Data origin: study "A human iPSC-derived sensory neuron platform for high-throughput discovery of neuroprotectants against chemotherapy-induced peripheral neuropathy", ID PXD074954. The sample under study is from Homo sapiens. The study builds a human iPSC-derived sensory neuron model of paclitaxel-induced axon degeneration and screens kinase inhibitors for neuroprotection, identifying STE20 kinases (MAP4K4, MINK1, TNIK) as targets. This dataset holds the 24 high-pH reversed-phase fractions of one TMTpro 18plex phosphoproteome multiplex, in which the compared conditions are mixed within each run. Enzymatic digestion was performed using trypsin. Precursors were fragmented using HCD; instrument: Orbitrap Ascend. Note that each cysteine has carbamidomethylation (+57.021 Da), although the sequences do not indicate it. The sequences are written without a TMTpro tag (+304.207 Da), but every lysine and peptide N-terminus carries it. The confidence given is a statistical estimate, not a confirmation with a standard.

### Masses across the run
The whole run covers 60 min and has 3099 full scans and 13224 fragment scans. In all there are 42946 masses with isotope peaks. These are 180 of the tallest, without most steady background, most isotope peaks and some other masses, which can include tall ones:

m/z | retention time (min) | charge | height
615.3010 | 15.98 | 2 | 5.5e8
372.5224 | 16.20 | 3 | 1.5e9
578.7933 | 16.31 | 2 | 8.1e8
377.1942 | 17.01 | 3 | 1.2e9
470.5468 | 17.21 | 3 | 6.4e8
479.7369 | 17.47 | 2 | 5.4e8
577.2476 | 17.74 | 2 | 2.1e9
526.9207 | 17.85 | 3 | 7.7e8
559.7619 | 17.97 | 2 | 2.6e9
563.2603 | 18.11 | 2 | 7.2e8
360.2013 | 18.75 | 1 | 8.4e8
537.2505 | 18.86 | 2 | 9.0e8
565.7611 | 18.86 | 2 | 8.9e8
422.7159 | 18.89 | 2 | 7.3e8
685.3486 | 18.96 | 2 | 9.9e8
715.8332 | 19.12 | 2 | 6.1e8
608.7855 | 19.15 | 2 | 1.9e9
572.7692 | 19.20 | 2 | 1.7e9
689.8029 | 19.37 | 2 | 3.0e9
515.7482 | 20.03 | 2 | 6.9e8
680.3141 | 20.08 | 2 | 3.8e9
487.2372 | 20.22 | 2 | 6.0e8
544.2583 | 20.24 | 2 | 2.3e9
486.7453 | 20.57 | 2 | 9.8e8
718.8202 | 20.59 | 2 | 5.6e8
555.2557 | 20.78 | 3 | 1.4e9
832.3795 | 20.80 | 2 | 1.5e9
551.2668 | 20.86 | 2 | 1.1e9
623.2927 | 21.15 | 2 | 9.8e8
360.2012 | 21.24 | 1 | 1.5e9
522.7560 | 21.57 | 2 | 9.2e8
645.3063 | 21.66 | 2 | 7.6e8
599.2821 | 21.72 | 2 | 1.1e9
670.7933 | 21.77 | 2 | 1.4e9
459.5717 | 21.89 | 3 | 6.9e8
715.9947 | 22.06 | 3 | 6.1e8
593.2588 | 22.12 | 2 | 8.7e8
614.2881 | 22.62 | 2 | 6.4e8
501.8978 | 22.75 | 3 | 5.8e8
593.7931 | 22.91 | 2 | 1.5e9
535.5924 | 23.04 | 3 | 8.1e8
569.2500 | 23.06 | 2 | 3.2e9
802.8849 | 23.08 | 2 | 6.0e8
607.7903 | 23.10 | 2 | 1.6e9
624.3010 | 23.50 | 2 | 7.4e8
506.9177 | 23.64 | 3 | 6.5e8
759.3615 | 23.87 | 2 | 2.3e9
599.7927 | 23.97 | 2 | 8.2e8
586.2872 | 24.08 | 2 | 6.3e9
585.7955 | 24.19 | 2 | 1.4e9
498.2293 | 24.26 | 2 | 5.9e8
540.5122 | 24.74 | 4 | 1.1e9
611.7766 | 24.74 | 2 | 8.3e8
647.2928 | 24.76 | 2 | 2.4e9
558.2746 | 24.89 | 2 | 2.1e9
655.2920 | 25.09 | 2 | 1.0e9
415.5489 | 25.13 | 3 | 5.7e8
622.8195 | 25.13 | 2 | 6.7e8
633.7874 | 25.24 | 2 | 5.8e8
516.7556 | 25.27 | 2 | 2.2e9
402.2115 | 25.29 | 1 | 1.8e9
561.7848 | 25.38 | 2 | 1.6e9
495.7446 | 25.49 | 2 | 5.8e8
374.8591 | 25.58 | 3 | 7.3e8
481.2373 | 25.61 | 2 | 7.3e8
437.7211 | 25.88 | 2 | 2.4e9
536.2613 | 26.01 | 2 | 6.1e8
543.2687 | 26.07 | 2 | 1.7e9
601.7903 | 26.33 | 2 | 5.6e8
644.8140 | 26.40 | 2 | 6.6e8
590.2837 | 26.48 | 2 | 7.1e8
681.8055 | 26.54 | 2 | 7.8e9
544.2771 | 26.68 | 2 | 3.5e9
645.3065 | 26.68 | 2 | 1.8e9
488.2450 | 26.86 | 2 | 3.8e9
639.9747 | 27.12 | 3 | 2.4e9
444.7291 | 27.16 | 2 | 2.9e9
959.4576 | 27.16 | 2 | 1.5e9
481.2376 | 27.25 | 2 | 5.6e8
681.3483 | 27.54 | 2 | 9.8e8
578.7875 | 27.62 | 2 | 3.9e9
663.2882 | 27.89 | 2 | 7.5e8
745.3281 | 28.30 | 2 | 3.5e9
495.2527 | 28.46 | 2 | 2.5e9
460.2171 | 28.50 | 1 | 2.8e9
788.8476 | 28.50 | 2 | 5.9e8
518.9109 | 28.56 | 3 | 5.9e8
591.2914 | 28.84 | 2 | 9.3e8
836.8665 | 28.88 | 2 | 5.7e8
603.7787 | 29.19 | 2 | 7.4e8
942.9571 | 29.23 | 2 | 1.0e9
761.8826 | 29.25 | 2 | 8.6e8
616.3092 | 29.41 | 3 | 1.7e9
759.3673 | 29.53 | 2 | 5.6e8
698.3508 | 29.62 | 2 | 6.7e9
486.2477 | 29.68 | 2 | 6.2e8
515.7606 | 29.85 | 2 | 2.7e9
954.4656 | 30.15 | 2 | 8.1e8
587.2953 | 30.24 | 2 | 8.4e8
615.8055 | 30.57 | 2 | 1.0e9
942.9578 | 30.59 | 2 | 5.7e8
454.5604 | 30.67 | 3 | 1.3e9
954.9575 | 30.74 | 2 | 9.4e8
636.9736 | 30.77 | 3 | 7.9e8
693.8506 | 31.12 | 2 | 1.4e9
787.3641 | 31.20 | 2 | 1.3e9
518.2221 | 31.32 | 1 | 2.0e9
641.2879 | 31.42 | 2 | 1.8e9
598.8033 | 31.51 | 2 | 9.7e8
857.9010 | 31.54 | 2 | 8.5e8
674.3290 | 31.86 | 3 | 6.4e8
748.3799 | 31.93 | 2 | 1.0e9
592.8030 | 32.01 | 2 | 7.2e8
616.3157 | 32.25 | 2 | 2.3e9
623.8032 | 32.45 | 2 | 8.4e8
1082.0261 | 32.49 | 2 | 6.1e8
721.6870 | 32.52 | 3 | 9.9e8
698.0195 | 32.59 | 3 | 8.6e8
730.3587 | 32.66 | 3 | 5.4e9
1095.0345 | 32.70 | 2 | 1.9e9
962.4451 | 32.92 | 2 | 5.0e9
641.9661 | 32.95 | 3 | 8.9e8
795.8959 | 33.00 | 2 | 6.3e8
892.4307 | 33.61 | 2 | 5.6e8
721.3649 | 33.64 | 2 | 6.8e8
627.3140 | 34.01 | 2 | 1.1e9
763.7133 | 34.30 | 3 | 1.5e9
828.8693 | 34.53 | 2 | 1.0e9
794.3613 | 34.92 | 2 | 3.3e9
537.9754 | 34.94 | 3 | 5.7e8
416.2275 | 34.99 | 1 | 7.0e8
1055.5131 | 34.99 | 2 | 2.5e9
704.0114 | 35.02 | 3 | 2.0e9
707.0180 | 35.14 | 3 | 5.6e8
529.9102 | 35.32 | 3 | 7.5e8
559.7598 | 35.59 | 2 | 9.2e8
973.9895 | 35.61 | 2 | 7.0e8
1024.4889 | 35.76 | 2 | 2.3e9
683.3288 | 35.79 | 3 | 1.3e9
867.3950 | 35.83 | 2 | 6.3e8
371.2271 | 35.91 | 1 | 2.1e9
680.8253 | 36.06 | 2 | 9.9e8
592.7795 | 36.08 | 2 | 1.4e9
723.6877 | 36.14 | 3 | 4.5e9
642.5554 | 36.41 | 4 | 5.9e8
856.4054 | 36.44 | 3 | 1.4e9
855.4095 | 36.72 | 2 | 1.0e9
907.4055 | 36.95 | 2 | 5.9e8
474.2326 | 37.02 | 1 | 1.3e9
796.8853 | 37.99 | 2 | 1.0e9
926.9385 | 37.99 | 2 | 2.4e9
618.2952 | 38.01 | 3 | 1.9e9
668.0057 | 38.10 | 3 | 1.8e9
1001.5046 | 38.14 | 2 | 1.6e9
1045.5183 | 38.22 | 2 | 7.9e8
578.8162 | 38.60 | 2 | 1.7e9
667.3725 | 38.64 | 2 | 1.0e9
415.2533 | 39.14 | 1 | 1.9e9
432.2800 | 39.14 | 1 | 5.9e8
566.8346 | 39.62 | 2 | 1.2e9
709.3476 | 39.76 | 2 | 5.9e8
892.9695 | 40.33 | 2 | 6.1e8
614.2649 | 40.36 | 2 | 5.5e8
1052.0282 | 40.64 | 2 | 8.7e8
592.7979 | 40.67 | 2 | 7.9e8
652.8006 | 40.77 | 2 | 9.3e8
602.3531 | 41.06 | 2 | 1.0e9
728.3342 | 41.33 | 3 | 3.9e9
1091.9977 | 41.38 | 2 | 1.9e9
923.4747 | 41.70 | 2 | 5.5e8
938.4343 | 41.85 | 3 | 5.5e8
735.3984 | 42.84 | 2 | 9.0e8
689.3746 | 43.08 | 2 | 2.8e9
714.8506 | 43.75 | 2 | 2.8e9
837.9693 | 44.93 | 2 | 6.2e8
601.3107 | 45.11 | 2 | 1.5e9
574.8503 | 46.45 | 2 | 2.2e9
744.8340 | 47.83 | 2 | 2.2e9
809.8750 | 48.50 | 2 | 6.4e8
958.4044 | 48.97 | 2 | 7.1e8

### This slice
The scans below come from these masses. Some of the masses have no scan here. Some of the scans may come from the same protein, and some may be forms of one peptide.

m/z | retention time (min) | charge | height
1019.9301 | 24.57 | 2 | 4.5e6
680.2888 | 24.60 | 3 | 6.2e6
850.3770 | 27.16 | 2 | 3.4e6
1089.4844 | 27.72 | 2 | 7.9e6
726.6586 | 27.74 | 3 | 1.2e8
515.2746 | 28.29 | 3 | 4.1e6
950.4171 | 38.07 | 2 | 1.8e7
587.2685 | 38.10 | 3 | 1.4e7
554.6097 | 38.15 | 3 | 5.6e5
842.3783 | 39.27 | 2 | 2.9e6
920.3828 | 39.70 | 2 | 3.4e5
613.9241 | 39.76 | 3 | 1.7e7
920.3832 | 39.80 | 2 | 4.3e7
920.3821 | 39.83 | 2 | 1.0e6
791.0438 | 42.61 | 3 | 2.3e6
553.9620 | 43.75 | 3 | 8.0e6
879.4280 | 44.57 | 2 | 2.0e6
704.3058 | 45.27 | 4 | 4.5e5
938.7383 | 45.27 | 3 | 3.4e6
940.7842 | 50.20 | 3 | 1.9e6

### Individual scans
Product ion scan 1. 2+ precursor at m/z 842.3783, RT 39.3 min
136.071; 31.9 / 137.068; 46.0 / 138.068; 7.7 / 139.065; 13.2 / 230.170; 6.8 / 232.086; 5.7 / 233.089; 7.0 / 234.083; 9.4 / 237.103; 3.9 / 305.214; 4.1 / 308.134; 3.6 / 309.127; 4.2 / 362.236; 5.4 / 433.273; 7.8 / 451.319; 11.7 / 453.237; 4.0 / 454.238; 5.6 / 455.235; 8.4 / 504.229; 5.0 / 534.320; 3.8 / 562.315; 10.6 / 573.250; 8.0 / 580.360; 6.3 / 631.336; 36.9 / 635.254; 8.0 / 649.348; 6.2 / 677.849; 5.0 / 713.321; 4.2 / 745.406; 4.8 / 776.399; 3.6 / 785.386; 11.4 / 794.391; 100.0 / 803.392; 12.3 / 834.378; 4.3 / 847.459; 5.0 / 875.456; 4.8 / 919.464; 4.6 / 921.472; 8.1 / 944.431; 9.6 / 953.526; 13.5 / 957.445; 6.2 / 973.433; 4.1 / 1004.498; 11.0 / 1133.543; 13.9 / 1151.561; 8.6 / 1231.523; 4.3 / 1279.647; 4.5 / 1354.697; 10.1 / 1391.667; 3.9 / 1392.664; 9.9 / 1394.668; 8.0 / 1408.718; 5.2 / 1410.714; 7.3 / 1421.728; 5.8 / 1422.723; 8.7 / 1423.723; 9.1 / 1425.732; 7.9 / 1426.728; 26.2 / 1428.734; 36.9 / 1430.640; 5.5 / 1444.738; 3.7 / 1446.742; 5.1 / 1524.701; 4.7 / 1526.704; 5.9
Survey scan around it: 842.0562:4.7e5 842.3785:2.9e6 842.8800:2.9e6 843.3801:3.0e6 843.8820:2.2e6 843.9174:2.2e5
Top hit: not identified

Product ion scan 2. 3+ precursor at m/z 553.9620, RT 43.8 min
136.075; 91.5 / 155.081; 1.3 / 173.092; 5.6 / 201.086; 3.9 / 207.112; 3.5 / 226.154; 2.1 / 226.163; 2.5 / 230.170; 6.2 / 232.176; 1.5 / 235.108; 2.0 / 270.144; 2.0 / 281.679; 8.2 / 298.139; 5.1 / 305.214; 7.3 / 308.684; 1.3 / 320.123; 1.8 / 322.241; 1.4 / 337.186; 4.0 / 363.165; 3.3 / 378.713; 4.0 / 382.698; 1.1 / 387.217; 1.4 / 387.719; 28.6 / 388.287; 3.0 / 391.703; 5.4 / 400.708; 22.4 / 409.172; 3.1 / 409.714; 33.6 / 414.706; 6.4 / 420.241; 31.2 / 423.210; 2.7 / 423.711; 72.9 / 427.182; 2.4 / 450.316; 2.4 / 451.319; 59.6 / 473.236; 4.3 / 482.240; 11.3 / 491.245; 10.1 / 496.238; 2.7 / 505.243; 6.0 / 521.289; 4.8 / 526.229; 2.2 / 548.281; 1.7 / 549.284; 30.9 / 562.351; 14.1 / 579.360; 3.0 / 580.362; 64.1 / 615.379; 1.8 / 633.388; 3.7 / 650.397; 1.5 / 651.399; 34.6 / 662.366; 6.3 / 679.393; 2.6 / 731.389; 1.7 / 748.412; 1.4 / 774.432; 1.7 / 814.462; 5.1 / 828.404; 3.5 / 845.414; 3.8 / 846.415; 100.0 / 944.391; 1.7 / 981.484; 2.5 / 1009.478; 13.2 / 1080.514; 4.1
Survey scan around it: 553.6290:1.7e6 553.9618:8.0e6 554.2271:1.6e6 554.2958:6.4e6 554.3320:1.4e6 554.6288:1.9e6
Top hit: DELS(-h2o)DYAEK
ID confidence: strong
Competing matches: none close
Source protein: Transcriptional regulator ATRX (ATRX, P46100)
What each peak is: 136.075 Imm-Y | 173.092 int(AE-CO) | 201.086 int(AE) | 207.112 int(YA-CO) | 226.163 y1^2 | 235.108 int(YA) | 281.679 y2-H2O^2 | 298.139 int(LS(-h2o)D) | 305.214 intact tag | 420.241 b1 | 427.182 int(ELS(-h2o)D) | 451.319 y1 | 491.245 y6-NH3^2 | 521.289 a2 | 548.281 precursor-NH3^3 | 549.284 b2 | 562.351 y2-H2O | 580.362 y2 | 633.388 y3-H2O | 651.399 y3 | 662.366 b3 | 731.389 b4 | 814.462 y4 | 828.404 b5-H2O | 846.415 b5 | 981.484 y6-NH3 | 1009.478 b6 | 1080.514 b7

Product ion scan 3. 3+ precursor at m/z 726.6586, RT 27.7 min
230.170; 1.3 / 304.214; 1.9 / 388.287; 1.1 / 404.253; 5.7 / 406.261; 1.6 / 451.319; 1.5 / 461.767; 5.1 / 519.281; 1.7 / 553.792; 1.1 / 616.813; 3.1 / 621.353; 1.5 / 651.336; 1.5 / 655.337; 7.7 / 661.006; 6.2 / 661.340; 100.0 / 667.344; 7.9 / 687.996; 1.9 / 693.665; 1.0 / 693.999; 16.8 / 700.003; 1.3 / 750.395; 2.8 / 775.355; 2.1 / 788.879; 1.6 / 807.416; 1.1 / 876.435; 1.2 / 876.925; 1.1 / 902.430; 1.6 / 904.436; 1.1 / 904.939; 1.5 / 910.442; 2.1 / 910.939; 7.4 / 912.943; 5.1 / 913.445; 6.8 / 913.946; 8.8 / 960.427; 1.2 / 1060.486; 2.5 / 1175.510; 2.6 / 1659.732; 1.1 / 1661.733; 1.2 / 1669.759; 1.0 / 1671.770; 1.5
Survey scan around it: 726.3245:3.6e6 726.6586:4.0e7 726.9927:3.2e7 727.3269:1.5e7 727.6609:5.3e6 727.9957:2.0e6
Top hit: TSQEGS(ph)S(ph)DDAERK
ID confidence: very strong
Competing matches: none close
Source protein: Transcriptional regulator ATRX (ATRX, P46100)
What each peak is: 304.214 y2^2 | 404.253 y4^2 | 406.261 b1 | 451.319 y1 | 461.767 y5^2 | 519.281 y6^2 | 553.792 y7-H3PO4^2 | 621.353 b3 | 693.999 precursor-H3PO4^3 | 750.395 b4 | 807.416 b5 | 876.435 b6-H3PO4

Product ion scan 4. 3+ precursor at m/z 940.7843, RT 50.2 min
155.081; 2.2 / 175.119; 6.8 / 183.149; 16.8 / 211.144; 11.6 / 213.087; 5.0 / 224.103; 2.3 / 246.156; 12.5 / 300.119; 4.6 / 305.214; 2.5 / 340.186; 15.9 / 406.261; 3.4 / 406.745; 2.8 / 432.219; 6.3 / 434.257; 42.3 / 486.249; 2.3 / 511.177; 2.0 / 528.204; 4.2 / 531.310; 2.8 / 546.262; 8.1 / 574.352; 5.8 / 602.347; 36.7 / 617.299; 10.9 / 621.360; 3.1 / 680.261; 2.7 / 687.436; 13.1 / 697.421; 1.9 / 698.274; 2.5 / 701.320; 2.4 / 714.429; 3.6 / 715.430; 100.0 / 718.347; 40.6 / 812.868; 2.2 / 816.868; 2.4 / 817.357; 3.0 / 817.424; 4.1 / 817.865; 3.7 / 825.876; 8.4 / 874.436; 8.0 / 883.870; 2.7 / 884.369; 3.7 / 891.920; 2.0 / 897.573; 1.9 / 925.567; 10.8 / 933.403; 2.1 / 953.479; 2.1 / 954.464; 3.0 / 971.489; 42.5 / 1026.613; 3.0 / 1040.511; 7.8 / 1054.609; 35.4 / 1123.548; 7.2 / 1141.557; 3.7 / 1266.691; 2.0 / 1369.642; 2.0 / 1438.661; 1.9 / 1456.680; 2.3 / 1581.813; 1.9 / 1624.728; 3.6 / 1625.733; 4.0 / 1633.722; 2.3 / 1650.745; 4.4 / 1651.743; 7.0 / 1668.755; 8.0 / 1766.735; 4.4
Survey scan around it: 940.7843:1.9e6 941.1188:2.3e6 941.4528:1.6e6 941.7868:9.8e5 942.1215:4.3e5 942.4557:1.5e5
Top hit: EPALPLEPDSGGNTS(ph)PGVTANGEAR
ID confidence: strong
Competing matches: none close
Source protein: Rho guanine nucleotide exchange factor 2 (ARHGEF2, Q92974)
What each peak is: 155.081 int(PG) | 175.119 y1 | 183.149 int(LP-CO) | 211.144 int(LP) | 213.087 int(PD) | 246.156 y2 | 300.119 int(PDS) | 305.214 intact tag | 340.186 int(PLE) | 406.261 a1 | 432.219 y4 | 434.257 b1 | 486.249 y10^2 | 528.204 int(PDSGGN) | 531.310 b2 | 546.262 y5 | 574.352 a3 | 602.347 b3 | 617.299 y6 | 621.360 int(PALPLE) | 687.436 a4 | 697.421 b4-H2O | 701.320 y7-NH3 | 715.430 b4 | 718.347 y7 | 874.436 y9 | 883.870 y18^2 | 884.369 y18^2 iso1 | 897.573 a6 | 925.567 b6 | 953.479 y10-H2O | 954.464 y10-NH3 | 971.489 y10 | 1026.613 a7 | 1040.511 y11-H3PO4 | 1054.609 b7 | 1141.557 y12-H3PO4 | 1266.691 b9 | 1369.642 y15-H3PO4 | 1456.680 y16-H3PO4 | 1581.813 b13 | 1668.755 y18-H3PO4 | 1766.735 y18

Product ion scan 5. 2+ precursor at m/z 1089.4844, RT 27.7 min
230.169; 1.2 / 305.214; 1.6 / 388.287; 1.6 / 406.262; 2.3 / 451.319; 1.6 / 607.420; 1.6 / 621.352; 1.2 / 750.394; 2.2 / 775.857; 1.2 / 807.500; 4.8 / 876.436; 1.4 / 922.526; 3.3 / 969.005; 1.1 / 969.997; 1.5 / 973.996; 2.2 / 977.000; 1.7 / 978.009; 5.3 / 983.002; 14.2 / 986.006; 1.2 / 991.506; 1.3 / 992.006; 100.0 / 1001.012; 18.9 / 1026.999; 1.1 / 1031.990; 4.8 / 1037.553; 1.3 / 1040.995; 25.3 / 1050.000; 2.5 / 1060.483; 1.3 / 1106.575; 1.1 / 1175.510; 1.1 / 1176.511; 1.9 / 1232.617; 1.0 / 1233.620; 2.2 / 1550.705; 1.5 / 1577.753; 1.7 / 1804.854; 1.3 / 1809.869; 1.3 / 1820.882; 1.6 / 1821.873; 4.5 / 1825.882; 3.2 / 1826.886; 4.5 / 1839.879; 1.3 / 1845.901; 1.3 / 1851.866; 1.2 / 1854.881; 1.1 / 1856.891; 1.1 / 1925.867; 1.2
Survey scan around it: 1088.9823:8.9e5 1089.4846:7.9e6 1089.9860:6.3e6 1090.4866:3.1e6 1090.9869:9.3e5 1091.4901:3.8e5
The same neutral mass as scan 3, at another charge and at about the same time. Shared peaks include that scan's b1, b3, b4 and y1.
Top hit: TSQEGS(ph)S(ph)DDAERK
ID confidence: strong
Competing matches: none close
Source protein: Transcriptional regulator ATRX (ATRX, P46100)
What each peak is: 305.214 intact tag | 406.262 b1 | 451.319 y1 | 607.420 y2 | 621.352 b3 | 750.394 b4 | 807.500 y4 | 876.436 b6-H3PO4 | 922.526 y5 | 1037.553 y6 | 1106.575 y7-H3PO4

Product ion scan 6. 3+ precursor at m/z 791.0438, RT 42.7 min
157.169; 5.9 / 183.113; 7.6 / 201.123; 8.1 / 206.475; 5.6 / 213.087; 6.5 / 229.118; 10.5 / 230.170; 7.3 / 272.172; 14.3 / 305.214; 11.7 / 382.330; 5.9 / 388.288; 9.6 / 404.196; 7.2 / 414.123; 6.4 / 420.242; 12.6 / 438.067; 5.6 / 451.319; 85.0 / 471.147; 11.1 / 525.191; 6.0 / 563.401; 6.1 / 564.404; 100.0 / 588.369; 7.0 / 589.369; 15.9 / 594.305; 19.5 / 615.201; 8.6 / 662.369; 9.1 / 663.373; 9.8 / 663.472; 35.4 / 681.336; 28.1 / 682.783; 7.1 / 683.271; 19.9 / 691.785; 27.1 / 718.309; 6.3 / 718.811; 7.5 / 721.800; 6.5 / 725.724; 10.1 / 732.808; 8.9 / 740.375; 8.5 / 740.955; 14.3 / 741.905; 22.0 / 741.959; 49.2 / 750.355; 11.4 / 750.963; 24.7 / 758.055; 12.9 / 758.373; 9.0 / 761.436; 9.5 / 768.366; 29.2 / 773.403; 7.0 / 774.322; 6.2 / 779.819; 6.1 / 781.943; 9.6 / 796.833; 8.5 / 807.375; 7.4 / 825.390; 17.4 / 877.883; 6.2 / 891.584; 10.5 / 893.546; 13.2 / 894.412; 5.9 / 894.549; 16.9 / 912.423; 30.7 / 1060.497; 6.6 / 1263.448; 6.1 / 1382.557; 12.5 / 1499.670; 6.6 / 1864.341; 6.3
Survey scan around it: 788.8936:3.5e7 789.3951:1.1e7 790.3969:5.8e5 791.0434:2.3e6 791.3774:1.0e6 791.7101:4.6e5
Top hit: DSSSSGSGS(ph)DNDVEVIK
ID confidence: strong
Competing matches: none close
Source protein: Transcriptional regulator ATRX (ATRX, P46100)
What each peak is: 201.123 int(VE-CO) | 229.118 int(VE) | 305.214 intact tag | 420.242 b1 | 451.319 y1 | 564.404 y2 | 594.305 b3 | 663.472 y3 | 681.336 b4 | 740.375 a5 | 750.355 b5-H2O | 768.366 b5 | 807.375 b6-H2O | 825.390 b6 | 891.584 y5 | 894.412 b7-H2O | 912.423 b7 | 1382.557 b12-H3PO4

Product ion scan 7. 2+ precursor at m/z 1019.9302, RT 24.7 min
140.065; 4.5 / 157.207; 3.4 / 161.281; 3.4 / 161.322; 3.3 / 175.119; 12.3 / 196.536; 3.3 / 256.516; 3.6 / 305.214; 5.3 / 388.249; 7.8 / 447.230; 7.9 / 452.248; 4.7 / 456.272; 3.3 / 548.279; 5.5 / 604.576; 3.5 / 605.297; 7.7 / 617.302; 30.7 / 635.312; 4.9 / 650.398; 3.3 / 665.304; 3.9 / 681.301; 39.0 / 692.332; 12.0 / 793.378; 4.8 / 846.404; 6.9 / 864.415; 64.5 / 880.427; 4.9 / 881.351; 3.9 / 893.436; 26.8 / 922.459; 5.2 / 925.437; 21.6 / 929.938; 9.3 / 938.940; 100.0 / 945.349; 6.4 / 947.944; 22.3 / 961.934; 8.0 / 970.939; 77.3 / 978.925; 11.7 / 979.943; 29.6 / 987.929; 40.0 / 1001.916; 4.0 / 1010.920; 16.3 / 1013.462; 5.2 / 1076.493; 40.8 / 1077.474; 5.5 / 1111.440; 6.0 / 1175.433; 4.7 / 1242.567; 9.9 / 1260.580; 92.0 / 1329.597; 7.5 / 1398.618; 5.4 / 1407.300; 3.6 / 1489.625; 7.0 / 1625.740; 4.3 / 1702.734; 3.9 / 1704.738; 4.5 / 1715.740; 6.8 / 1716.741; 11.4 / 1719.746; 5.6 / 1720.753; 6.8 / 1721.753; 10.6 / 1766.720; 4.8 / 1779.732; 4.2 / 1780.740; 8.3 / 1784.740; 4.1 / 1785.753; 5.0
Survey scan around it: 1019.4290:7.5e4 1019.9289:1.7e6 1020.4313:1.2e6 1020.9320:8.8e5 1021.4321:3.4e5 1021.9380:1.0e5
Top hit: M(ox)CS(ph)PSPDATSGTGSQR
ID confidence: very strong
Competing matches: none close
Source protein: Centrosomal protein of 78 kDa (CEP78, Q5JTW2)
What each peak is: 175.119 y1 | 305.214 intact tag | 447.230 y4 | 452.248 b1 | 548.279 y5 | 605.297 y6 | 665.304 y14-H3PO4^2 | 681.301 b3-H3PO4 | 692.332 y7 | 793.378 y8 | 846.404 y9-H2O | 864.415 y9 | 945.349 b5-H2O | 970.939 precursor-H3PO4^2 | 987.929 precursor-CH4SO^2 | 1010.920 precursor-H2O^2 | 1076.493 y11 | 1077.474 b7-H3PO4 | 1111.440 b7-CH4SO | 1175.433 b7 | 1242.567 y13-H2O | 1260.580 y13 | 1329.597 y14-H3PO4 | 1489.625 y15-H3PO4

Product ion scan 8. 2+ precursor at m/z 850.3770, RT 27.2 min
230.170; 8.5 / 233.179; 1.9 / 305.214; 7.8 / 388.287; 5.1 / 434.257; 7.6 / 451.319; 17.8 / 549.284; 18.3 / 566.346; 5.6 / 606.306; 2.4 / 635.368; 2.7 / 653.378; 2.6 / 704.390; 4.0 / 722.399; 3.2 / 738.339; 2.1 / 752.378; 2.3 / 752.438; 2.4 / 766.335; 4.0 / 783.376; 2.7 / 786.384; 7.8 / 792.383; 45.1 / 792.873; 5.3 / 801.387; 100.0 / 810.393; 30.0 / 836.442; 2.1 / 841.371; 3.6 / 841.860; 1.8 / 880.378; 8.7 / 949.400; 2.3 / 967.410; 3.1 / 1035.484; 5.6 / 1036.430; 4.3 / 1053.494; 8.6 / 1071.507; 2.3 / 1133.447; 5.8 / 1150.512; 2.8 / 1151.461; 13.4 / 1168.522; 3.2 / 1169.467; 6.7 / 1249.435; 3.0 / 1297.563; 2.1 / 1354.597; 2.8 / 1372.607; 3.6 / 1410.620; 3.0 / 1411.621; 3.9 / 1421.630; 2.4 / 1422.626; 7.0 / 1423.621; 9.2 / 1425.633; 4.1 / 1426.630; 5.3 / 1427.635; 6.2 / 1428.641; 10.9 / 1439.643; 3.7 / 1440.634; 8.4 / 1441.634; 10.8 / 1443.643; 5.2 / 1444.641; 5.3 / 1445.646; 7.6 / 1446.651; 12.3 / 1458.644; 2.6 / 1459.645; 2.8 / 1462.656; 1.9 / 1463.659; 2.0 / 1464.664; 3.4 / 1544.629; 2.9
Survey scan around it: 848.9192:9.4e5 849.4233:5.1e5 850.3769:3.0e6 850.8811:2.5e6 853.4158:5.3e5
Top hit: EDGCNSS(ph)DK
ID confidence: weak
Competing matches: EDGCNS(ph)SDK (very weak)
Same sequence; the site is what is uncertain.
Source protein: Transcriptional regulator ATRX (ATRX, P46100)
What each peak is for the first candidate: 305.214 intact tag | 434.257 b1 | 451.319 y1 | 549.284 b2 | 566.346 y2 | 606.306 b3 | 635.368 y3-H3PO4 | 722.399 y4-H3PO4 | 738.339 a4 | 766.335 b4 | 801.387 precursor-H3PO4^2 | 836.442 y5-H3PO4 | 841.371 precursor-H2O^2 | 841.860 precursor-NH3^2 | 880.378 b5 | 949.400 b6-H2O | 967.410 b6 | 1036.430 b7-H3PO4 | 1053.494 y7-H3PO4 | 1151.461 y7 | 1168.522 y8-H3PO4 | 1249.435 b8

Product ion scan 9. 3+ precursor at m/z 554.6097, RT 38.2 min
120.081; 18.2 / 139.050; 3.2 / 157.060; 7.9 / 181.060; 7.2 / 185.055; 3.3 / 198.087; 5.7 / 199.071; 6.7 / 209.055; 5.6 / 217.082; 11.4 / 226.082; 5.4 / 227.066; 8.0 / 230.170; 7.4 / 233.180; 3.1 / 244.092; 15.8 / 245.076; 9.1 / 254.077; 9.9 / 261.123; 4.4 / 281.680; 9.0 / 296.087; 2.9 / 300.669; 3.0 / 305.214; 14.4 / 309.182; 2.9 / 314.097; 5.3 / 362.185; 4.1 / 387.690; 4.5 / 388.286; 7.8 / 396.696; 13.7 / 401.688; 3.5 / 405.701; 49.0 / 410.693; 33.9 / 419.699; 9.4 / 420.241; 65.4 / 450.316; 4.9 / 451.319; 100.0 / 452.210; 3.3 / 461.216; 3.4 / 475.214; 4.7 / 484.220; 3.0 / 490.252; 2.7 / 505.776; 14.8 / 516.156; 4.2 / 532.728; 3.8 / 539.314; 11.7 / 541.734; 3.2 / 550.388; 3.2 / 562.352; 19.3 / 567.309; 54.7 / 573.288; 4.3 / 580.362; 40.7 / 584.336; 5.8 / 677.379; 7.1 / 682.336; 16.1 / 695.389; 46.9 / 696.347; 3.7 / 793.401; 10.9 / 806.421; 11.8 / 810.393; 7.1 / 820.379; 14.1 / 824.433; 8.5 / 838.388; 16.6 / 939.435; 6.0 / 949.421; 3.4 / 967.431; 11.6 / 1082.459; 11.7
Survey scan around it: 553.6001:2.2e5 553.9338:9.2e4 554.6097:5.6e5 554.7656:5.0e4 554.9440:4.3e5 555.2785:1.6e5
Top hit: DFDS(-h2o)SEDEK
ID confidence: weak
Competing matches: DFDSS(-h2o)EDEK (weak)
Same sequence; the site is what is uncertain.
Source protein: Transcriptional regulator ATRX (ATRX, P46100)
What each peak is for the first candidate: 120.081 Imm-F | 139.050 int(S(-h2o)S-H2O) | 157.060 int(S(-h2o)S) | 185.055 int(DS(-h2o)) | 199.071 int(SE-H2O) | 217.082 int(SE) | 227.066 int(ED-H2O) | 245.076 int(ED) | 281.680 y2-H2O^2 | 305.214 intact tag | 420.241 b1 | 451.319 y1 | 539.314 a2 | 562.352 y2-H2O | 567.309 b2 | 580.362 y2 | 677.379 y3-H2O | 682.336 b3 | 695.389 y3 | 806.421 y4-H2O | 810.393 a5 | 820.379 b5-H2O | 824.433 y4 | 838.388 b5 | 939.435 a6 | 949.421 b6-H2O | 967.431 b6 | 1082.459 b7

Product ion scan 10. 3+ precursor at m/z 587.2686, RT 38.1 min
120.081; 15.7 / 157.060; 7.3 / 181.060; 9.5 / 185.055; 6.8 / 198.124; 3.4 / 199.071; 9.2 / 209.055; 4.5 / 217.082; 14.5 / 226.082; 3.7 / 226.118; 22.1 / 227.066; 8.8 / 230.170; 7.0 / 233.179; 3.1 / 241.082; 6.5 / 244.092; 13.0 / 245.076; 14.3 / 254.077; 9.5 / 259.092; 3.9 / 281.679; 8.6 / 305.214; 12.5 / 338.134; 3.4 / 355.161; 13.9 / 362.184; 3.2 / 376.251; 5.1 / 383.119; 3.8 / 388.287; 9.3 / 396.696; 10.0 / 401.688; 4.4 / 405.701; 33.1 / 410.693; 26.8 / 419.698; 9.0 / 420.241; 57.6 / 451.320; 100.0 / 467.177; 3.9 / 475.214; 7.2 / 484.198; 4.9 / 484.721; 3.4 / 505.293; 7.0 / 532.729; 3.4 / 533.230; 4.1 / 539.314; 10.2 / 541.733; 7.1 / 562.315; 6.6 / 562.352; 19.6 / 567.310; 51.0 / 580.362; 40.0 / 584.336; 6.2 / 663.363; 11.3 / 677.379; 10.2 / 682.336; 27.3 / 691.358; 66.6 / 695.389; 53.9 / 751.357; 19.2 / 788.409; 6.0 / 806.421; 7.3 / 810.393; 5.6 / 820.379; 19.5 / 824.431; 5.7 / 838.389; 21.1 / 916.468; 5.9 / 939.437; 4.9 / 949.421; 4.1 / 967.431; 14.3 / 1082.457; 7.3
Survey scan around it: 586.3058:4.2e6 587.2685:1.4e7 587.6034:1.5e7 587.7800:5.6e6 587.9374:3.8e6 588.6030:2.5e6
Top hit: DFDS(ph)SEDEK
ID confidence: moderate
Competing matches: DFDSS(ph)EDEK (very weak)
Same sequence; the site is what is uncertain.
Source protein: Transcriptional regulator ATRX (ATRX, P46100)
What each peak is for the first candidate: 120.081 Imm-F | 199.071 int(SE-H2O) | 217.082 int(SE) | 227.066 int(ED-H2O) | 245.076 int(ED) | 281.679 y2-H2O^2 | 305.214 intact tag | 420.241 b1 | 451.320 y1 | 539.314 a2 | 562.352 y2-H2O | 567.310 b2 | 580.362 y2 | 677.379 y3-H2O | 682.336 b3 | 695.389 y3 | 751.357 b4-H3PO4 | 806.421 y4-H2O | 824.431 y4 | 838.389 b5-H3PO4 | 967.431 b6-H3PO4 | 1082.457 b7-H3PO4

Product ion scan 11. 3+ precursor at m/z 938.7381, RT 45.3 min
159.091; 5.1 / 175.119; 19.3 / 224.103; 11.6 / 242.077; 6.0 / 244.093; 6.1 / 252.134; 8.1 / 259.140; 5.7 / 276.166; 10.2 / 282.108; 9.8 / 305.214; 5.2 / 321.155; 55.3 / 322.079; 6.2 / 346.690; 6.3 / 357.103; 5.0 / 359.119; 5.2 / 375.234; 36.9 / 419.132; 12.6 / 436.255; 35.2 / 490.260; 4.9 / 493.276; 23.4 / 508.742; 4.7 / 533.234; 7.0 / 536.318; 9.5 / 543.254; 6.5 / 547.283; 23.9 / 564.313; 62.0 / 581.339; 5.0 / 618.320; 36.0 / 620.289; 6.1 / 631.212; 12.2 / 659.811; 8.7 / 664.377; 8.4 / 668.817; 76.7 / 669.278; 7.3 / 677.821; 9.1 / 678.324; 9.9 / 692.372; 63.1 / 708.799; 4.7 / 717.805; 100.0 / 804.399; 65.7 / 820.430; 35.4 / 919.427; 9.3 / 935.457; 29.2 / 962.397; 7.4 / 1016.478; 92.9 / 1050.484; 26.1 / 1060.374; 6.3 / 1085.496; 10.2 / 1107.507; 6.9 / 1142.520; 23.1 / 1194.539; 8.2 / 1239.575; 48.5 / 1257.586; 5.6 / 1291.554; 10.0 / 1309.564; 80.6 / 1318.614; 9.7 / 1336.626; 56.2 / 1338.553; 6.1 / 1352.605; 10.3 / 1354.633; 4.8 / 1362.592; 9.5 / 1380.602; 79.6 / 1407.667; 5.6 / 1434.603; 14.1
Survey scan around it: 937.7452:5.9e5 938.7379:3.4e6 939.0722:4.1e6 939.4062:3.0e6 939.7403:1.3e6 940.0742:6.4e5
Top hit: MGAQQDDGSDAPPGS(ph)PDWAGDVTR
ID confidence: very strong
Competing matches: none close
Source protein: Rho guanine nucleotide exchange factor 17 (ARHGEF17, Q96PE2)
What each peak is: 159.091 Imm-W | 175.119 y1 | 244.093 int(QD) | 252.134 int(PPG) | 259.140 y2-NH3 | 276.166 y2 | 305.214 intact tag | 322.079 int(PGS(ph)) | 359.119 int(QDD) | 375.234 y3 | 419.132 int(PPGS(ph)) | 436.255 b1 | 490.260 y4 | 493.276 b2 | 508.742 y9^2 | 536.318 a3 | 543.254 y10-H3PO4^2 | 547.283 y5 | 564.313 b3 | 618.320 y6 | 620.289 y12-H3PO4^2 | 631.212 int(PPGS(ph)PD) | 664.377 a4 | 668.817 y13-H3PO4^2 | 669.278 y12^2 | 692.372 b4 | 708.799 y13-H2O^2 | 717.805 y13^2 | 804.399 y7 | 820.430 b5 | 919.427 y8 | 935.457 b6 | 1016.478 y9 | 1050.484 b7 | 1085.496 y10-H3PO4 | 1107.507 b8 | 1142.520 y11-H3PO4 | 1194.539 b9 | 1239.575 y12-H3PO4 | 1291.554 b10-H2O | 1309.564 b10 | 1336.626 y13-H3PO4 | 1352.605 a11 | 1362.592 b11-H2O | 1380.602 b11 | 1407.667 y14-H3PO4 | 1434.603 y13

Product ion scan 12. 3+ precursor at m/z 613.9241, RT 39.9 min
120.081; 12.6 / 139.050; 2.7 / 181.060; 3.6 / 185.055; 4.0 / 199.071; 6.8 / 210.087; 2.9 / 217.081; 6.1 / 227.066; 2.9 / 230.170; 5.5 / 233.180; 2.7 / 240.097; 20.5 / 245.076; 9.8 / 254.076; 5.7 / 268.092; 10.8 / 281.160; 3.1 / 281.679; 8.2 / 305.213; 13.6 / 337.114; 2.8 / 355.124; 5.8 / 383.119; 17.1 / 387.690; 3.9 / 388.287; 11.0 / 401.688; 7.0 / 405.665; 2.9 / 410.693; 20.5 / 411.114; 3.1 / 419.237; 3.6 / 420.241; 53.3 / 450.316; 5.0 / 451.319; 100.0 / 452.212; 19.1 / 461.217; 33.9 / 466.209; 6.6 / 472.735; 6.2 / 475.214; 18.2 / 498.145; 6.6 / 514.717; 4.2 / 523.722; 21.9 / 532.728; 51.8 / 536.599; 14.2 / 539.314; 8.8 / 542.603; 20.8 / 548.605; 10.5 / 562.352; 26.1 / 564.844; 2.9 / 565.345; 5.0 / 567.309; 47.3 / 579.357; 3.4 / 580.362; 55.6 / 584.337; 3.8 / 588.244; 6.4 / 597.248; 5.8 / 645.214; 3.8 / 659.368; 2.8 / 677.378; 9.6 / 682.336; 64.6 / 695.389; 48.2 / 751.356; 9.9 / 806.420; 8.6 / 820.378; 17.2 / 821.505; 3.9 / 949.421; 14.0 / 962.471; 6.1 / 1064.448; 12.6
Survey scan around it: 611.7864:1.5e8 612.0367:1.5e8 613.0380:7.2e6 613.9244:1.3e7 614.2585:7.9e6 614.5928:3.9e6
Top hit: DFDS(ph)S(ph)EDEK
ID confidence: very strong
Competing matches: none close
Source protein: Transcriptional regulator ATRX (ATRX, P46100)
What each peak is: 120.081 Imm-F | 217.081 int(ED-CO) | 227.066 int(ED-H2O) | 245.076 int(ED) | 281.679 y2-H2O^2 | 305.213 intact tag | 420.241 b1 | 451.319 y1 | 539.314 a2 | 562.352 y2-H2O | 567.309 b2 | 580.362 y2 | 588.244 y7-H3PO4^2 | 677.378 y3-H2O | 682.336 b3 | 695.389 y3 | 751.356 b4-H3PO4 | 806.420 y4-H2O

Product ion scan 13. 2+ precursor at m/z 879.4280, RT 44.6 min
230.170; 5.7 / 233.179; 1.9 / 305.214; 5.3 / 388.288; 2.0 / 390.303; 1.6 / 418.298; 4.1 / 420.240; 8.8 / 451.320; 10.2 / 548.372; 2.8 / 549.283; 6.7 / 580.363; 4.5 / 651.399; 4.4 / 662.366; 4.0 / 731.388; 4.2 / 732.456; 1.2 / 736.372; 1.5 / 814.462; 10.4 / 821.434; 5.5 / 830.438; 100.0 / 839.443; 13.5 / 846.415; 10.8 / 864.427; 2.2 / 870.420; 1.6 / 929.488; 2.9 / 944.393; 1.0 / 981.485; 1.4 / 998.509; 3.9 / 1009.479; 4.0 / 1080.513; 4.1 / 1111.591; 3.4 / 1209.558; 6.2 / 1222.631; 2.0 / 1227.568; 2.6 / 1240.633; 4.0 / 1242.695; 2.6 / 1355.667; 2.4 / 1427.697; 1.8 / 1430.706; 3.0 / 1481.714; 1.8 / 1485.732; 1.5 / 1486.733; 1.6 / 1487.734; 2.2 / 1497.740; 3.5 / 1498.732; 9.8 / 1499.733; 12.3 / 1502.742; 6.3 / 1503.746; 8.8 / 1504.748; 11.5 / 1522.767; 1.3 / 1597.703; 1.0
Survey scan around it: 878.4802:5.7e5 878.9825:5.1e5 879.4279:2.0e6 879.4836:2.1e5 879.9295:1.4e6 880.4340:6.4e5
Against scan 2, the neutral mass is about 97.98 Da heavier. Shared peaks include that scan's b1, b2, b3, y1, y2, y3 and y4. Moved by the same mass: that scan's b5 to 944.393.
Top hit: DELS(ph)DYAEK
ID confidence: very strong
Competing matches: none close
Source protein: Transcriptional regulator ATRX (ATRX, P46100)
What each peak is: 305.214 intact tag | 420.240 b1 | 451.320 y1 | 549.283 b2 | 580.363 y2 | 651.399 y3 | 662.366 b3 | 731.388 b4-H3PO4 | 814.462 y4 | 830.438 precursor-H3PO4^2 | 846.415 b5-H3PO4 | 870.420 precursor-H2O^2 | 929.488 y5 | 944.393 b5 | 998.509 y6-H3PO4 | 1009.479 b6-H3PO4 | 1080.513 b7-H3PO4 | 1111.591 y7-H3PO4 | 1240.633 y8-H3PO4

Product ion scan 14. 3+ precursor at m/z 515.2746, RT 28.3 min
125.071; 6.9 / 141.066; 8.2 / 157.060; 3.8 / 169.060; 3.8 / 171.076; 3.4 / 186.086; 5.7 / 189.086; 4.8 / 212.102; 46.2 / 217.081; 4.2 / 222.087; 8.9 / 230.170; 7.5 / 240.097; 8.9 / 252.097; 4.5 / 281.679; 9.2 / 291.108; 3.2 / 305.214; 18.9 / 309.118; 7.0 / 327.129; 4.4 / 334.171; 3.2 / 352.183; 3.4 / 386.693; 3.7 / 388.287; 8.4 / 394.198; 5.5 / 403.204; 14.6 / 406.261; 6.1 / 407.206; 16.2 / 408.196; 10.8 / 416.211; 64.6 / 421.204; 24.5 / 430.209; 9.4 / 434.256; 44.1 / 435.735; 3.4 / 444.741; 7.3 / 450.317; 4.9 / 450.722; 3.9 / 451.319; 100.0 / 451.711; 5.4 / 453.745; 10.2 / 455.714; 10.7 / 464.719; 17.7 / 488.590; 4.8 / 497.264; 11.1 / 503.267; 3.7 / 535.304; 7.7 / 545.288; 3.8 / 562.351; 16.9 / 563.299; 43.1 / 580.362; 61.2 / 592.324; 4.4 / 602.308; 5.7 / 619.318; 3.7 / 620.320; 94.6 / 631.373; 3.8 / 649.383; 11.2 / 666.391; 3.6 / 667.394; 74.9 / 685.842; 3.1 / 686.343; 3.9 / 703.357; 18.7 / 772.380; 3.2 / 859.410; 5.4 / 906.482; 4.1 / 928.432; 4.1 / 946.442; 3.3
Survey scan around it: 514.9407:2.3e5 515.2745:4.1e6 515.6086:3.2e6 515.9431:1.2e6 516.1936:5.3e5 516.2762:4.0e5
Top hit: EEGT(-h2o)SSSEK
ID confidence: moderate
Competing matches: EEGTS(-h2o)SSEK (very weak)
Same sequence; the site is what is uncertain.
Source protein: Transcriptional regulator ATRX (ATRX, P46100)
What each peak is for the first candidate: 141.066 int(GT(-h2o)) | 171.076 int(T(-h2o)S) | 189.086 int(SE-CO) | 217.081 int(SE) | 281.679 y2-H2O^2 | 305.214 intact tag | 406.261 a1 | 434.256 b1 | 451.319 y1 | 453.745 y6-H2O^2 | 535.304 a2 | 545.288 b2-H2O | 562.351 y2-H2O | 563.299 b2 | 580.362 y2 | 592.324 a3 | 602.308 b3-H2O | 620.320 b3 | 649.383 y3-H2O | 667.394 y3 | 703.357 b4 | 772.380 b5-H2O | 859.410 b6-H2O | 906.482 y6-H2O | 946.442 b7-H2O

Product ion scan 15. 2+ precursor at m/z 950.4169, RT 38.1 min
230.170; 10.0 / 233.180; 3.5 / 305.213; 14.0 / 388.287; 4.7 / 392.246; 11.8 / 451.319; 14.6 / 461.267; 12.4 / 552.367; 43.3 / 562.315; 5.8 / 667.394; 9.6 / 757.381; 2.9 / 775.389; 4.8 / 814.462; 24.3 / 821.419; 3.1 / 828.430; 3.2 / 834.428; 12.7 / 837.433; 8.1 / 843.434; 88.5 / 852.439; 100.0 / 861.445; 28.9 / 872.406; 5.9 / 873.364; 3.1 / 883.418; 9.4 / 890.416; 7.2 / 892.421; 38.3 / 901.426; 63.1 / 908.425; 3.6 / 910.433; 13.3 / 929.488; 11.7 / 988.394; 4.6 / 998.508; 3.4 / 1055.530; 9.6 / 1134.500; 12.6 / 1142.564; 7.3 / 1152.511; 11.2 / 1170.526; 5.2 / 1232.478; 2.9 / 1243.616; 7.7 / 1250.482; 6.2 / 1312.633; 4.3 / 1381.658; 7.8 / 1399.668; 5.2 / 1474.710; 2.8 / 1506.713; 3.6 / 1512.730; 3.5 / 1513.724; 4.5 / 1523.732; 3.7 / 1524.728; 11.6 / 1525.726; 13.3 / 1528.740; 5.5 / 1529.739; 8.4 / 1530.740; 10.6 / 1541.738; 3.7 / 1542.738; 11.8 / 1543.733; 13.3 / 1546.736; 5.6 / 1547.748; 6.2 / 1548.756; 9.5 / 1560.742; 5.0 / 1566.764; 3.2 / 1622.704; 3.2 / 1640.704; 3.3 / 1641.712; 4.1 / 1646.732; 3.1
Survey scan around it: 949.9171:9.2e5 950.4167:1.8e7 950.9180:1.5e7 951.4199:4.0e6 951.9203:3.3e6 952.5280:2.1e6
Top hit: SS(ph)TSGS(ph)DFDTK
ID confidence: strong
Competing matches: SS(ph)TS(ph)GSDFDTK (very weak)
Same sequence; the site is what is uncertain.
Source protein: Transcriptional regulator ATRX (ATRX, P46100)
What each peak is for the first candidate: 305.213 intact tag | 392.246 b1 | 451.319 y1 | 461.267 b2-H3PO4 | 552.367 y2 | 562.315 b3-H3PO4 | 667.394 y3 | 814.462 y4 | 873.364 b6-H3PO4 | 901.426 precursor-H3PO4^2 | 929.488 y5 | 988.394 b7-H3PO4 | 998.508 y6-H3PO4 | 1055.530 y7-H3PO4 | 1142.564 y8-H3PO4 | 1243.616 y9-H3PO4 | 1250.482 b9-H3PO4

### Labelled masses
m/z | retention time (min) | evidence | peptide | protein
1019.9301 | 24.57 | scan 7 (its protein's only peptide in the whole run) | M(ox)CS(ph)PSPDATSGTGSQR | CEP78 (rests on one peptide)
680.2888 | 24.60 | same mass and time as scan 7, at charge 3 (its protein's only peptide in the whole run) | M(ox)CS(ph)PSPDATSGTGSQR | CEP78 (rests on one peptide)
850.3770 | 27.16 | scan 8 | EDGCNSS(ph)DK (site uncertain) | ATRX
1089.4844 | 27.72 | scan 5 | TSQEGS(ph)S(ph)DDAERK | ATRX
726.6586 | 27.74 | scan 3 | TSQEGS(ph)S(ph)DDAERK | ATRX
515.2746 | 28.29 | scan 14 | EEGT(-h2o)SSSEK (site uncertain) | ATRX
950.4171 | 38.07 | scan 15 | SS(ph)TSGS(ph)DFDTK (site uncertain) | ATRX
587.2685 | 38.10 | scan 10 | DFDS(ph)SEDEK (site uncertain) | ATRX
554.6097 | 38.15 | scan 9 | DFDS(-h2o)SEDEK (site uncertain) | ATRX
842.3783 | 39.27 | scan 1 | unknown | -
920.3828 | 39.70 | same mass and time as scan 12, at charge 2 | DFDS(ph)S(ph)EDEK | ATRX
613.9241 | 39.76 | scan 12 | DFDS(ph)S(ph)EDEK | ATRX
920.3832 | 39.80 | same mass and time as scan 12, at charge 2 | DFDS(ph)S(ph)EDEK | ATRX
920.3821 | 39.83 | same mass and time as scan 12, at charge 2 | DFDS(ph)S(ph)EDEK | ATRX
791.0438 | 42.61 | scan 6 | DSSSSGSGS(ph)DNDVEVIK | ATRX
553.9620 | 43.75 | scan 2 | DELS(-h2o)DYAEK | ATRX
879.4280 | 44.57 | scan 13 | DELS(ph)DYAEK | ATRX
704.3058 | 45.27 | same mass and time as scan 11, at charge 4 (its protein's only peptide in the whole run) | MGAQQDDGSDAPPGS(ph)PDWAGDVTR | ARHGEF17 (rests on one peptide)
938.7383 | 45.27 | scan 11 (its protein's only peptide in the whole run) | MGAQQDDGSDAPPGS(ph)PDWAGDVTR | ARHGEF17 (rests on one peptide)
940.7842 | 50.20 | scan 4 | EPALPLEPDSGGNTS(ph)PGVTANGEAR | ARHGEF2

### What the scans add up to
- Scans 2, 3, 5, 6, 8, 9, 10, 12, 13, 14 and 15: 7 peptides of Transcriptional regulator ATRX (ATRX, P46100). These scans cover residues 62-70, 783-793, 846-854, 870-882, 1058-1066, 1119-1127 and 1940-1956 of its 2492 residues.